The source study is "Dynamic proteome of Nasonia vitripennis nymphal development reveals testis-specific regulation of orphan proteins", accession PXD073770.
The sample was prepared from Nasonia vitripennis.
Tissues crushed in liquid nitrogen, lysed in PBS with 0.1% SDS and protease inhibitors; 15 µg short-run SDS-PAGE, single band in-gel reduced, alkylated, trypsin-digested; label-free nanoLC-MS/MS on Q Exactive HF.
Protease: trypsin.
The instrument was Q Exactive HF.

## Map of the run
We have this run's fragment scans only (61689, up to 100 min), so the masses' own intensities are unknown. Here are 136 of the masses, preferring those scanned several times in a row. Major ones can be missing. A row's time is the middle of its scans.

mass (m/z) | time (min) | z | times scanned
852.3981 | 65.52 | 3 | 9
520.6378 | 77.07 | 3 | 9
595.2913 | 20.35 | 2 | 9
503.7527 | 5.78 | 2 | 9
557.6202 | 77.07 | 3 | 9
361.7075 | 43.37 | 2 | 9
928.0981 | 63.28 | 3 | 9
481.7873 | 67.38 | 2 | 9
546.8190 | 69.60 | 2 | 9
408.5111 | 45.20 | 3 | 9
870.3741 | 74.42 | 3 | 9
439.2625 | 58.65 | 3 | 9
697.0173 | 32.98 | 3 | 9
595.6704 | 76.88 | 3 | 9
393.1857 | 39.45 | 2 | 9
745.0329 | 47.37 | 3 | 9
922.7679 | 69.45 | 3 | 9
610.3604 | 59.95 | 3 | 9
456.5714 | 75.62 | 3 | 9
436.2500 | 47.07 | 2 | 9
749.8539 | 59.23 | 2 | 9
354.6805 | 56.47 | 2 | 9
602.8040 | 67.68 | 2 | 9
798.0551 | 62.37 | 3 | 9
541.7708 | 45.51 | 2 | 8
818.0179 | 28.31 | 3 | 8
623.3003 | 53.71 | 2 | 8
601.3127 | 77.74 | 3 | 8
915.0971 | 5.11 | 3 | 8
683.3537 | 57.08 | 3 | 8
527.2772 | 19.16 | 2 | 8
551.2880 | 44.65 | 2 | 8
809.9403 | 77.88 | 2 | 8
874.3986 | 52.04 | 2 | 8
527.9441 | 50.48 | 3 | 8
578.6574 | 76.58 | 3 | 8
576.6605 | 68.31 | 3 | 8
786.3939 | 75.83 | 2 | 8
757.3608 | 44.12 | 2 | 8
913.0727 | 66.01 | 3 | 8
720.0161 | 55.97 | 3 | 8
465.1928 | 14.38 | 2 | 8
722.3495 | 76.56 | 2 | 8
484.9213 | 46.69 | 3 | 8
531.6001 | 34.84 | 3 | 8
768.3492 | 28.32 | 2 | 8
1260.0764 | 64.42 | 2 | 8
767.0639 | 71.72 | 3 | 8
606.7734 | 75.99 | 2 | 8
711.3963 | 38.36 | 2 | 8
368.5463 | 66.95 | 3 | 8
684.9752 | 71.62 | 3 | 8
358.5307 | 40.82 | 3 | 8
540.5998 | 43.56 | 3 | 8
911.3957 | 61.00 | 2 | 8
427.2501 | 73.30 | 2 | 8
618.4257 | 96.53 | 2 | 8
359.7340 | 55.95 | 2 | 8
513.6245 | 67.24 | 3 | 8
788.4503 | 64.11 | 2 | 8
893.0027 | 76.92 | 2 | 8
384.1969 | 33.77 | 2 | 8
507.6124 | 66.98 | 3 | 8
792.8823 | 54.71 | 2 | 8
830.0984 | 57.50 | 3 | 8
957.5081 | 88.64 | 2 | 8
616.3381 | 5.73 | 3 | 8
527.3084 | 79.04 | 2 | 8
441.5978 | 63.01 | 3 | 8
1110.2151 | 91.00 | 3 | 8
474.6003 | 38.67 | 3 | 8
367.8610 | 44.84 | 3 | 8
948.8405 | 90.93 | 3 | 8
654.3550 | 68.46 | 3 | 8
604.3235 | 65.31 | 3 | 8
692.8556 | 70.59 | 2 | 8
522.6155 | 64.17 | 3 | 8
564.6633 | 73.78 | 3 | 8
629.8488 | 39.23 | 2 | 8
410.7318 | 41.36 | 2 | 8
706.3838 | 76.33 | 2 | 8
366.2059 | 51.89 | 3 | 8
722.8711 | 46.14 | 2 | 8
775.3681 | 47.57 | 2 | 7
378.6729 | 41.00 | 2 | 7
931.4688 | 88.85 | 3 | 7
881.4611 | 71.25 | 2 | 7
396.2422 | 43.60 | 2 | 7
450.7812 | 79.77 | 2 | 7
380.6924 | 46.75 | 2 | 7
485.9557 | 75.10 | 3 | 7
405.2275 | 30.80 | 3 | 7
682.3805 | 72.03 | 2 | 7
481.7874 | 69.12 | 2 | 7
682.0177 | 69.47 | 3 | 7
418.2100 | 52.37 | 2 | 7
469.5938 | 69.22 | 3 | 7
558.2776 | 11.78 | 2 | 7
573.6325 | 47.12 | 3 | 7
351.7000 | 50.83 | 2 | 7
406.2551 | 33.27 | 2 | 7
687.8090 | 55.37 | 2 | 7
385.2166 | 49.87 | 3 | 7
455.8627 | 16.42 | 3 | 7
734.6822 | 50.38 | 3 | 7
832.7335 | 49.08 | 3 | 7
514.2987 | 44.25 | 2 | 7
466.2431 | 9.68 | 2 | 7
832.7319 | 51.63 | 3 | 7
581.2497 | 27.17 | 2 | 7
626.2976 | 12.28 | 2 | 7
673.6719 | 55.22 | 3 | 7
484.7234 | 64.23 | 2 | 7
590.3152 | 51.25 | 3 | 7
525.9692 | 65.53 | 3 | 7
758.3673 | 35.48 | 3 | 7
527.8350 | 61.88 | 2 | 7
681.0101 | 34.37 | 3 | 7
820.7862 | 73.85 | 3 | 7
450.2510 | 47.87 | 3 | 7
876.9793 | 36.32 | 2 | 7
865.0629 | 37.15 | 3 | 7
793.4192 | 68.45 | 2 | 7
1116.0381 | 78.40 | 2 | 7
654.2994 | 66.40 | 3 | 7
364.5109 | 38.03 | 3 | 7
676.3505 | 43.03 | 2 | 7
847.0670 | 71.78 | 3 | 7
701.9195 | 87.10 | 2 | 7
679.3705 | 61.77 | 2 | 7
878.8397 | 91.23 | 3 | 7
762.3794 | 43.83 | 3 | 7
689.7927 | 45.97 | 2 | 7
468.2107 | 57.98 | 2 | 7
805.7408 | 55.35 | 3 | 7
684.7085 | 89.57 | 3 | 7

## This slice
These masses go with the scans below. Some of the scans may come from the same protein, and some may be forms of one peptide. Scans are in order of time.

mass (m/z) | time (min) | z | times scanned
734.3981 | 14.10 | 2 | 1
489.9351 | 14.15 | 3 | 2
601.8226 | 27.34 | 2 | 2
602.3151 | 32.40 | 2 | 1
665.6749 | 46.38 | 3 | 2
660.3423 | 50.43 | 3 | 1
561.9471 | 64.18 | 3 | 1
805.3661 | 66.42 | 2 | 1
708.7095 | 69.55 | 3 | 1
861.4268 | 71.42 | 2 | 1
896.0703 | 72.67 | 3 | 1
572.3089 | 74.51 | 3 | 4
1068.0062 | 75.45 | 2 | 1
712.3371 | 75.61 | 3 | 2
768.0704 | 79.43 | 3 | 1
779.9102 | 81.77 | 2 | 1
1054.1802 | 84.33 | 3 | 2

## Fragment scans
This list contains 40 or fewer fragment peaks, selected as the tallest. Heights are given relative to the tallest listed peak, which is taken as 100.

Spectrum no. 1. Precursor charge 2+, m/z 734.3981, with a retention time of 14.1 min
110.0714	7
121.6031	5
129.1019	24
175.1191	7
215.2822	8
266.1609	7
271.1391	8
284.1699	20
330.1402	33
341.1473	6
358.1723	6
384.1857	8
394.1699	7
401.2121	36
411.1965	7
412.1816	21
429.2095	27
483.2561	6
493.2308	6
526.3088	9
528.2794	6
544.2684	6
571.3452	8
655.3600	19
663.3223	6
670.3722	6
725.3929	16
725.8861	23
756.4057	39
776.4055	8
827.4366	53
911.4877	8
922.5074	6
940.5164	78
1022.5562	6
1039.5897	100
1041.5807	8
Candidate: ASNGVVLATENKHK (confidence 99%)
Marked peaks: {"284.17": "y2", "526.31": "y4", "655.36": "y5", "756.41": "y6", "827.44": "y7", "940.52": "y8", "1039.59": "y9", "330.14": "b4", "429.21": "b5", "528.28": "b6", "129.10": "y1-18", "266.16": "y2-18", "922.51": "y8-18", "1022.56": "y9-17", "411.20": "b5-18", "412.18": "b5-17", "401.21": "a5", "725.39": "precursor-18(2+)", "725.89": "precursor-17(2+)", "271.14": "int. NGV", "358.17": "int. SNGV", "110.07": "imm H"}

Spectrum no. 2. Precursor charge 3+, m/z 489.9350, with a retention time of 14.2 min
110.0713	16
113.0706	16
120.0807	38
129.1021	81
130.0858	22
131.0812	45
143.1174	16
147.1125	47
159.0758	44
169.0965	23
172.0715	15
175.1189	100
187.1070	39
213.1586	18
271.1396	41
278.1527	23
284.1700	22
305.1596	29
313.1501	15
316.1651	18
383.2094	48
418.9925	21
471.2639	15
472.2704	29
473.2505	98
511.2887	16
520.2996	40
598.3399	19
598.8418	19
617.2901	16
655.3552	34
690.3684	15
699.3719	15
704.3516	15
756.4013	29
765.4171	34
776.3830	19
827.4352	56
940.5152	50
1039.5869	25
Same neutral mass as scan 1, in a different charge state and at about the same time. Shared peaks include that scan's y2, y5, y6, y7, y8 and y9.
Candidate: ASNGVVLATENKHK (confidence 99%)
Marked peaks: {"147.11": "y1", "284.17": "y2", "655.36": "y5", "756.40": "y6", "827.44": "y7", "940.52": "y8", "1039.59": "y9", "520.30": "y9(2+)", "598.34": "y11(2+)", "159.08": "b2", "129.10": "y1-18", "130.09": "y1-17", "511.29": "y9-18(2+)", "690.37": "y13-17(2+)", "131.08": "a2", "271.14": "int. NGV", "110.07": "imm H", "598.84": "y11(2+) M+1"}

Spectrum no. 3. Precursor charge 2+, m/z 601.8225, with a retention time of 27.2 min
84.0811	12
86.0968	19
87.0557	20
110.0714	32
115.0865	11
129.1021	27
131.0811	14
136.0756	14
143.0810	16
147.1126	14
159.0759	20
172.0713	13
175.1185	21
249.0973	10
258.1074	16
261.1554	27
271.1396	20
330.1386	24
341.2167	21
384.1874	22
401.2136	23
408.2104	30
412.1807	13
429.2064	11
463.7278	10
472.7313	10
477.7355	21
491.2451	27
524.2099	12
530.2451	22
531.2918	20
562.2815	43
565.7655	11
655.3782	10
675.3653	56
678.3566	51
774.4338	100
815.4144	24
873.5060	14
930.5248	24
Compared with scan 1, this peptide measures about 265.15 Da lighter. Shared peaks include scan 1's b4 and b5. Shifted by that mass: scan 1's y4 to 261.16 (y2 here), y6 to 491.25 (y4 here), y7 to 562.28 (y5 here), y8 to 675.37 (y6 here), y9 to 774.43 (y7 here).
Candidate: ASNGVVLATENK (confidence 99%)
Marked peaks: {"147.11": "y1", "261.16": "y2", "491.25": "y4", "562.28": "y5", "675.37": "y6", "774.43": "y7", "873.51": "y8", "930.52": "y9", "159.08": "b2", "330.14": "b4", "429.21": "b5", "129.10": "y1-18", "412.18": "b5-17", "131.08": "a2", "401.21": "a5", "172.07": "int. NG", "271.14": "int. NGV", "84.08": "imm K-17", "86.10": "imm L/I", "87.06": "imm N"}
Likely co-fragmented peptide: AADEHFENLR [z=2] - b2 143.08, y1 175.12, b3 258.11, b5 524.21, y5 678.36, y6 815.41

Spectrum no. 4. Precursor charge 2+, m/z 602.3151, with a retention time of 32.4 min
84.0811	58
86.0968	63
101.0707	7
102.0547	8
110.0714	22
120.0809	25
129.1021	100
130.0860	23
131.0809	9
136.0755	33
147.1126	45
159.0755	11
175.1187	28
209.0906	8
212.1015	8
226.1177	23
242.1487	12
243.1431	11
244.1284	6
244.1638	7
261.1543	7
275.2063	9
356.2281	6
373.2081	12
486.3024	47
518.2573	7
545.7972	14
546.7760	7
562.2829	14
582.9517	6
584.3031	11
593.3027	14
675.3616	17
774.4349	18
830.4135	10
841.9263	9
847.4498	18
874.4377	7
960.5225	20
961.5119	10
Relative to scan 3, the neutral mass is about 0.99 Da heavier. Shared peaks include scan 3's b2, y1, y2, y5, y6 and y7.
Candidate: ASN(deam)GVVLATENK (confidence 95%)
Marked peaks: {"147.11": "y1", "261.15": "y2", "562.28": "y5", "675.36": "y6", "774.43": "y7", "159.08": "b2", "129.10": "y1-18", "130.09": "y1-17", "243.14": "y2-18", "244.13": "y2-17", "131.08": "a2", "593.30": "precursor-18(2+)", "84.08": "imm K-17", "86.10": "imm L/I", "102.05": "imm E"}

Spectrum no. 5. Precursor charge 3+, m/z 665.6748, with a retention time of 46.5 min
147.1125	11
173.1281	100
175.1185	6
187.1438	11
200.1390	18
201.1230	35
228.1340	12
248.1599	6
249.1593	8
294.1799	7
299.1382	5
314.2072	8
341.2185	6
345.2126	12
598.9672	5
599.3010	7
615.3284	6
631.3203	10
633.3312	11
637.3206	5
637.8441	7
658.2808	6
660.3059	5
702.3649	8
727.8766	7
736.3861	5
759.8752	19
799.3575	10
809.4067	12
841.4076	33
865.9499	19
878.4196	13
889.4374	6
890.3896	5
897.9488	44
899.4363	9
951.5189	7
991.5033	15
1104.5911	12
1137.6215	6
Candidate: SILYDEHSVSKVEM(ox)ITK (confidence 99%)
Marked peaks: {"147.11": "y1", "248.16": "y2", "637.32": "y5", "736.39": "y6", "951.52": "y8", "1137.62": "y10", "637.84": "y11(2+)", "702.36": "y12(2+)", "759.88": "y13(2+)", "841.41": "y14(2+)", "897.95": "y15(2+)", "598.97": "y15(3+)", "201.12": "b2", "314.21": "b3", "727.88": "y13-64(2+)", "809.41": "y14-64(2+)", "865.95": "y15-64(2+)", "889.44": "y15-17(2+)", "173.13": "a2", "599.30": "y15(3+) M+1"}
Likely co-fragmented peptide: NIILSNGASDSIK [z=2] - b2 228.13, b3 341.22, y9 878.42, y10 991.50, y11 1104.59

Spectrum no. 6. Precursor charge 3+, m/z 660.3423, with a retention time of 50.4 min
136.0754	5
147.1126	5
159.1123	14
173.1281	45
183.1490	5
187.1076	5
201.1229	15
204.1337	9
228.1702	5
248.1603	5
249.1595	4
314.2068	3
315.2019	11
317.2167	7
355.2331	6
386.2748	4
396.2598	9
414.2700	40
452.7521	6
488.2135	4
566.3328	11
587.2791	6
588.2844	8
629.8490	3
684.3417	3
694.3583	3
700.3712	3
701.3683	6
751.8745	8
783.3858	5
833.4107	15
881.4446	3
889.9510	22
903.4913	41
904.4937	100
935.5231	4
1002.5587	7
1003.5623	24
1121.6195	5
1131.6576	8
Compared with scan 5, the neutral mass is about 16.00 Da lighter. Shared peaks include scan 5's b2, b3, y1 and y2. Shifted by that mass, divided by the ion's charge: that scan's y8 to 935.52, y10 to 1121.62, y11(2+) to 629.85, y12(2+) to 694.36, y13(2+) to 751.87.
Candidate: SILYDEHSVSKVEMITK (confidence 99%)
Marked peaks: {"147.11": "y1", "248.16": "y2", "935.52": "y8", "1121.62": "y10", "629.85": "y11(2+)", "694.36": "y12(2+)", "751.87": "y13(2+)", "833.41": "y14(2+)", "889.95": "y15(2+)", "201.12": "b2", "314.21": "b3", "881.44": "y15-17(2+)", "173.13": "a2", "315.20": "int. VSK", "414.27": "int. VSKV", "136.08": "imm Y"}

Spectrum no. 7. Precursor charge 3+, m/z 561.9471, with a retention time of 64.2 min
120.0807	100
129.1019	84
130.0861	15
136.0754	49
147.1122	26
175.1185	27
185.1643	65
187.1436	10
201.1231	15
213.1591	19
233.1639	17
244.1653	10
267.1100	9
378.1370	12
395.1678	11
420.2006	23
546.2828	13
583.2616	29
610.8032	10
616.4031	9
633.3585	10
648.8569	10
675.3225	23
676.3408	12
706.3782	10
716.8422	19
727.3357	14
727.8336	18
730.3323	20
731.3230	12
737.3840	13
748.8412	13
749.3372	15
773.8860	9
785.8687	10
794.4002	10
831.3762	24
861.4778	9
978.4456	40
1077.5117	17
Candidate: LVQEHVFTFYMNR (confidence 99%)
Marked peaks: {"175.12": "y1", "420.20": "y3", "583.26": "y4", "730.33": "y5", "831.38": "y6", "978.45": "y7", "1077.51": "y8", "785.87": "y12(2+)", "213.16": "b2", "706.38": "b6", "727.34": "y11-18(2+)", "727.83": "y11-17(2+)", "185.16": "a2", "395.17": "int. QEH", "120.08": "imm F", "136.08": "imm Y"}

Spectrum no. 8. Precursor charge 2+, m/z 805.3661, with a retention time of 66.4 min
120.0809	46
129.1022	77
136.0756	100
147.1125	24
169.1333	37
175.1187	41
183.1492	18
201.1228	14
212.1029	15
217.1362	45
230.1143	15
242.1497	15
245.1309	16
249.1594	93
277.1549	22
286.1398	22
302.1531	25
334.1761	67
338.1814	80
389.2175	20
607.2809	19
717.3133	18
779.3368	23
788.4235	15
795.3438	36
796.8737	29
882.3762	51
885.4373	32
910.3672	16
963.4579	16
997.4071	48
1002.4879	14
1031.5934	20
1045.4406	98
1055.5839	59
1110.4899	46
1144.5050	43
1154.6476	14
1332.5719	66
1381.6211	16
Candidate: YIGMVYSGMGPDYR with an M+1 precursor (confidence 99%)
Marked peaks: {"175.12": "y1", "338.18": "y2", "607.28": "y5", "795.34": "y7", "882.38": "y8", "1045.44": "y9", "1144.51": "y10", "1332.57": "y12", "277.15": "b2", "334.18": "b3", "249.16": "a2", "302.15": "int. IGM", "136.08": "imm Y"}

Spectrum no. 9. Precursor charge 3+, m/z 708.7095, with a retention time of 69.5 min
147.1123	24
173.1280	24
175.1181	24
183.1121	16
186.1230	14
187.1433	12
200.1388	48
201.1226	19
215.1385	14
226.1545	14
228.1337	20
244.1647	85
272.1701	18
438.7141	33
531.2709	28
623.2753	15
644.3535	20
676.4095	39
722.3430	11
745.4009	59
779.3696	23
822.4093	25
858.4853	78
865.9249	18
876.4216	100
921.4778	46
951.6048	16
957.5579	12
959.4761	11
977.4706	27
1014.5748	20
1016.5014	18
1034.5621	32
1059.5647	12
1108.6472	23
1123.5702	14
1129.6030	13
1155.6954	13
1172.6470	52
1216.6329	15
Candidate: VGTQHDLAVLITPGVTESMR (confidence 90%)
Marked peaks: {"175.12": "y1", "623.28": "y5", "722.34": "y6", "779.37": "y7", "876.42": "y8", "438.71": "y8(2+)", "977.47": "y9", "822.41": "b8", "921.48": "b9", "1034.56": "b10"}
Likely co-fragmented peptide: LSSDGVLTIC(cam)VPR [z=2] - b2 201.12, y2 272.17, y4 531.27, y5 644.35, y6 745.40, y7 858.49, y8 957.56, y9 1014.57, y10 1129.60, y11 1216.63

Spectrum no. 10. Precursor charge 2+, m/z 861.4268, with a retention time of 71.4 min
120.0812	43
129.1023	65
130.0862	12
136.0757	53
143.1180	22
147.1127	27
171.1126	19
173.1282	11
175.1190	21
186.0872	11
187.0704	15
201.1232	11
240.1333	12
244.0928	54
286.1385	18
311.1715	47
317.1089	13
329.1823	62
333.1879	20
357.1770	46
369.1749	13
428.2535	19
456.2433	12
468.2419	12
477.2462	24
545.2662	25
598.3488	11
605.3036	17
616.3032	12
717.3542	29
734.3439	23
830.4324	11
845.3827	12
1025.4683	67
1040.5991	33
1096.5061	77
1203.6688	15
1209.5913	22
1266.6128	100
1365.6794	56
Candidate: ADGIVGLAYQEQSGWK (confidence 99%)
Marked peaks: {"147.11": "y1", "333.19": "y2", "477.25": "y4", "605.30": "y5", "734.34": "y6", "1025.47": "y8", "1096.51": "y9", "1209.59": "y10", "1266.61": "y11", "1365.68": "y12", "187.07": "b2", "244.09": "b3", "357.18": "b4", "456.24": "b5", "129.10": "y1-18", "130.09": "y1-17", "845.38": "y7-17", "329.18": "a4", "428.25": "a5", "143.12": "int. GI-28", "171.11": "int. GI", "286.14": "int. DGI", "136.08": "imm Y"}

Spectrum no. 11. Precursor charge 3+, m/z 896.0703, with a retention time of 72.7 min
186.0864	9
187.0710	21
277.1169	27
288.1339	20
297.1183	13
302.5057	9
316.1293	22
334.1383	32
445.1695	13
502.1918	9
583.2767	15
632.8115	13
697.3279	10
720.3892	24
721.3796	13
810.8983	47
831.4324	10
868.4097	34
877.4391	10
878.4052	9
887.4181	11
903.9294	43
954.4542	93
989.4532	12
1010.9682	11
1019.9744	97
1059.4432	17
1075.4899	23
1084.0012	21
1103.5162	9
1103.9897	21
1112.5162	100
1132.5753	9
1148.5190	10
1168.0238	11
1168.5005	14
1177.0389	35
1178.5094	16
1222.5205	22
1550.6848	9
Candidate: EGFEGQMTADNIEVGIC(cam)DANGFRR (confidence 99%)
Marked peaks: {"720.39": "y6", "583.28": "y10(2+)", "632.81": "y11(2+)", "697.33": "y12(2+)", "810.90": "y14(2+)", "868.41": "y15(2+)", "903.93": "y16(2+)", "954.45": "y17(2+)", "1019.97": "y18(2+)", "1084.00": "y19(2+)", "1112.52": "y20(2+)", "1177.04": "y21(2+)", "187.07": "b2", "334.14": "b3", "1148.52": "y10-17", "1010.97": "y18-18(2+)", "1075.49": "y19-17(2+)", "1103.52": "y20-18(2+)", "1103.99": "y20-17(2+)", "1168.02": "y21-18(2+)", "316.13": "b3-18", "445.17": "b4-18", "502.19": "b5-18", "186.09": "int. GQ", "277.12": "int. FE"}

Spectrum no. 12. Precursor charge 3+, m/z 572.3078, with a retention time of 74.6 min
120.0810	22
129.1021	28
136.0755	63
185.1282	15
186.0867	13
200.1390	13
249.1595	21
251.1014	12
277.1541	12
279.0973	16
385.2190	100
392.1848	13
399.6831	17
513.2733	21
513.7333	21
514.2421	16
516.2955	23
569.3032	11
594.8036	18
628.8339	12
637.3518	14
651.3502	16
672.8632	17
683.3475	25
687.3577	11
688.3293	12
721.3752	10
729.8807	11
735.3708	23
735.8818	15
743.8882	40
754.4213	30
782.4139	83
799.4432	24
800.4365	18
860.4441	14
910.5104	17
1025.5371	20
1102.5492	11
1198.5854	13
Candidate: RLDPSNVKDYLANIP (confidence 99%)
Marked peaks: {"385.22": "b3", "569.30": "b5", "683.35": "b6", "782.41": "b7", "910.51": "b8", "1025.54": "b9", "513.27": "b9(2+)", "594.80": "b10(2+)", "651.35": "b11(2+)", "743.89": "b13(2+)", "800.44": "b14(2+)", "735.37": "b13-17(2+)", "754.42": "a7", "185.13": "int. LA", "186.09": "int. AN", "249.16": "int. YL-28", "251.10": "int. DY-28", "277.15": "int. YL", "279.10": "int. DY", "392.18": "int. DYL", "136.08": "imm Y"}

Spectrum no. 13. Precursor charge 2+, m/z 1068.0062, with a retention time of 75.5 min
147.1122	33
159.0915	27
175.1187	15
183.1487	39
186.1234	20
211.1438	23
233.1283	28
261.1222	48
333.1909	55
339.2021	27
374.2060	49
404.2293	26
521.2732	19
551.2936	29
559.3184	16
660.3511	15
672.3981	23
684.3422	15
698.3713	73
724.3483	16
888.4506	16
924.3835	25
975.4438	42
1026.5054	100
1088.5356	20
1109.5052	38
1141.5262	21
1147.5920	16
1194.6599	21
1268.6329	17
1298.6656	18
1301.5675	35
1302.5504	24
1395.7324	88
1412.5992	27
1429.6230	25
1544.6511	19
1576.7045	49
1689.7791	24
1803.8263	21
Candidate: GKPYLFQC(cam)DPSGAYFAWK (confidence 99%)
Marked peaks: {"147.11": "y1", "333.19": "y2", "404.23": "y3", "551.29": "y4", "1026.51": "y9", "1141.53": "y10", "1301.57": "y11", "1429.62": "y12", "1576.70": "y13", "1689.78": "y14", "975.44": "y16(2+)", "186.12": "b2", "559.32": "b5", "1109.51": "b9", "1412.60": "y12-17", "233.13": "int. PY-28", "261.12": "int. PY", "374.21": "int. PYL", "521.27": "int. PYLF", "159.09": "imm W"}

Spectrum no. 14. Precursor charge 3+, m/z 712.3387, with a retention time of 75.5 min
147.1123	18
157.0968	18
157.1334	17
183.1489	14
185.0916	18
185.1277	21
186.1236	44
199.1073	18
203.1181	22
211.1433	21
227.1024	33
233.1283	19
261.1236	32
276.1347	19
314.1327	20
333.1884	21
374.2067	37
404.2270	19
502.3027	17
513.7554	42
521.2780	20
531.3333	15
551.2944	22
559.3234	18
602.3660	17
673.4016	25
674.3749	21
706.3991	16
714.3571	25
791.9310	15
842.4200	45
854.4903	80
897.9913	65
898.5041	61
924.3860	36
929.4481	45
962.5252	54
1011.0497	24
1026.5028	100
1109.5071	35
The same neutral mass as scan 13, in a different charge state and at about the same time. The peaks in common include that scan's b2, b5, b9, y1, y2, y3, y4 and y9.
Candidate: GKPYLFQC(cam)DPSGAYFAWK (confidence 99%)
Marked peaks: {"147.11": "y1", "333.19": "y2", "404.23": "y3", "551.29": "y4", "714.36": "y5", "842.42": "y7", "929.45": "y8", "1026.50": "y9", "513.76": "y9(2+)", "186.12": "b2", "559.32": "b5", "706.40": "b6", "1109.51": "b9", "374.21": "int. PYL", "502.30": "int. KPYL", "521.28": "int. PYLF"}

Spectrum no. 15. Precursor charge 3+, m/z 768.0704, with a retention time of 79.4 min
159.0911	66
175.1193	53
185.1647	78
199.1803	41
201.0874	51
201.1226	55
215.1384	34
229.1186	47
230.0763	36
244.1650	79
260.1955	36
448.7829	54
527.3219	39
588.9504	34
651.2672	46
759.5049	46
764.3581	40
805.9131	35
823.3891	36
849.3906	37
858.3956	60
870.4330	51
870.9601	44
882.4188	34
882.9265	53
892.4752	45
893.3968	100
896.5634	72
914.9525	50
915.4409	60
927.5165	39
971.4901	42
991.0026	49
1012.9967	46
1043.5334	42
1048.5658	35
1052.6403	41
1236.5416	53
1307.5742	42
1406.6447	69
Candidate: RYSEDLELDDAVHTAILTLK (confidence 99%)
Marked peaks: {"260.20": "y2", "759.50": "y7", "896.56": "y8", "448.78": "y8(2+)", "651.27": "b5", "764.36": "b6", "893.40": "b7", "1236.54": "b10", "1307.57": "b11", "1406.64": "b12", "858.40": "b15(2+)", "914.95": "b16(2+)", "971.49": "b17(2+)", "849.39": "b15-18(2+)", "1013.00": "b18-18(2+)", "201.12": "int. DL-28", "215.14": "int. LT", "229.12": "int. DL"}

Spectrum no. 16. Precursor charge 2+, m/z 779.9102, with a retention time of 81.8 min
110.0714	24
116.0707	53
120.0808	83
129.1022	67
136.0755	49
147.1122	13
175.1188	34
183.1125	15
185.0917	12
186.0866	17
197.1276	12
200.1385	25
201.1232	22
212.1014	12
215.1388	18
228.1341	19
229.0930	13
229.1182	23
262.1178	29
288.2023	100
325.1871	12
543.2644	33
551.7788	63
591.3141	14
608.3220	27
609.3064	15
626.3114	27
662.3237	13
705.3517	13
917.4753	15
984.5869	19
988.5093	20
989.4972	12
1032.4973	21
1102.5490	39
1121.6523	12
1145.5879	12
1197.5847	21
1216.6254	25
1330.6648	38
Candidate: LDPSNVKDYLANIP (confidence 99%)
Marked peaks: {"116.07": "y1", "229.12": "b2", "626.31": "b6", "1032.50": "b9", "1145.59": "b10", "1216.63": "b11", "1330.66": "b12", "325.19": "y3-18", "608.32": "y11-18(2+)", "201.12": "a2", "136.08": "imm Y"}

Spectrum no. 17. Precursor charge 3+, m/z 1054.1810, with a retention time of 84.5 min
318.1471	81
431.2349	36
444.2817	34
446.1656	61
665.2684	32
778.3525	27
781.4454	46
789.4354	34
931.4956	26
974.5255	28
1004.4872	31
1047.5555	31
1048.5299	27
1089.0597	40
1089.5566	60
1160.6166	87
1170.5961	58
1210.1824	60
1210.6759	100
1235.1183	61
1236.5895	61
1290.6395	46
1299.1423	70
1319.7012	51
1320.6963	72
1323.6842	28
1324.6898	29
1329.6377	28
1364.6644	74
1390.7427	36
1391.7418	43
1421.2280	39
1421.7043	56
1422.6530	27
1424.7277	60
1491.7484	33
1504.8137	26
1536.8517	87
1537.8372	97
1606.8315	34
Candidate: VAM(ox)LMQEYTQSGGVRPFGVSLLIC(cam)GWDK with an M+2 precursor (confidence 90%)
Marked peaks: {"665.27": "y5", "778.35": "y6", "1491.75": "y13", "974.53": "y18(2+)", "1089.06": "y20(2+)", "1170.60": "y21(2+)", "1235.12": "y22(2+)", "1299.14": "y23(2+)", "1364.66": "y24(2+)", "1421.23": "y25(2+)", "318.15": "b3", "431.23": "b4", "1290.64": "y23-17(2+)", "1089.56": "y20(2+) M+1"}

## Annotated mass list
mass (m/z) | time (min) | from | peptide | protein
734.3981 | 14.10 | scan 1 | ASNGVVLATENKHK | Proteasome subunit alpha type (A0A7M7G9N9)
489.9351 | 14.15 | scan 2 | ASNGVVLATENKHK | Proteasome subunit alpha type (A0A7M7G9N9)
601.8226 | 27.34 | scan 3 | ASNGVVLATENK | Proteasome subunit alpha type (A0A7M7G9N9)
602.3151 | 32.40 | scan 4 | ASN(deam)GVVLATENK | Proteasome subunit alpha type (A0A7M7G9N9)
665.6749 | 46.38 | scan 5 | SILYDEHSVSKVEM(ox)ITK | Proteasome subunit alpha type (A0A7M7G9N9)
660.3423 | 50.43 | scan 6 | SILYDEHSVSKVEMITK | Proteasome subunit alpha type (A0A7M7G9N9)
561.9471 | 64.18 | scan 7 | LVQEHVFTFYMNR | Peptidase A1 domain-containing protein (A0A7M7G666)
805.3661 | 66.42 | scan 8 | YIGMVYSGMGPDYR with an M+1 precursor | Proteasome subunit alpha type (A0A7M7G9N9)
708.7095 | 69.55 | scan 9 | VGTQHDLAVLITPGVTESMR | glycogenin glucosyltransferase (A0A7M7QBT3)
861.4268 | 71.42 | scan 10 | ADGIVGLAYQEQSGWK | Peptidase A1 domain-containing protein (A0A7M7G666)
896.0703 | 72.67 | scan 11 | EGFEGQMTADNIEVGIC(cam)DANGFRR | Proteasome subunit alpha type (A0A7M7G9N9)
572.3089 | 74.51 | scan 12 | RLDPSNVKDYLANIP | Proteasome subunit alpha type (A0A7M7G9N9)
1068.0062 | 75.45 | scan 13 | GKPYLFQC(cam)DPSGAYFAWK | Proteasome subunit alpha type (A0A7M7G9N9)
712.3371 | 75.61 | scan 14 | GKPYLFQC(cam)DPSGAYFAWK | Proteasome subunit alpha type (A0A7M7G9N9)
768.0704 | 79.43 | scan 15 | RYSEDLELDDAVHTAILTLK | Proteasome subunit alpha type (A0A7M7G9N9)
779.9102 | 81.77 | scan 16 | LDPSNVKDYLANIP | Proteasome subunit alpha type (A0A7M7G9N9)
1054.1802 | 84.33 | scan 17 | VAM(ox)LMQEYTQSGGVRPFGVSLLIC(cam)GWDK with an M+2 precursor | Proteasome subunit alpha type (A0A7M7G9N9)

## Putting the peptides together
- Scans 1, 2, 3, 4, 5, 6, 8, 11, 12, 13, 14, 15, 16 and 17: 10 peptides of Proteasome subunit alpha type (100115262, A0A7M7G9N9). These scans cover residues 40-84, 114-159 and 177-234 of its 234 residues.
- Scans 7 and 10: 2 peptides of Peptidase A1 domain-containing protein (100116333, A0A7M7G666). These scans cover residues 170-185 and 199-211 of its 389 residues.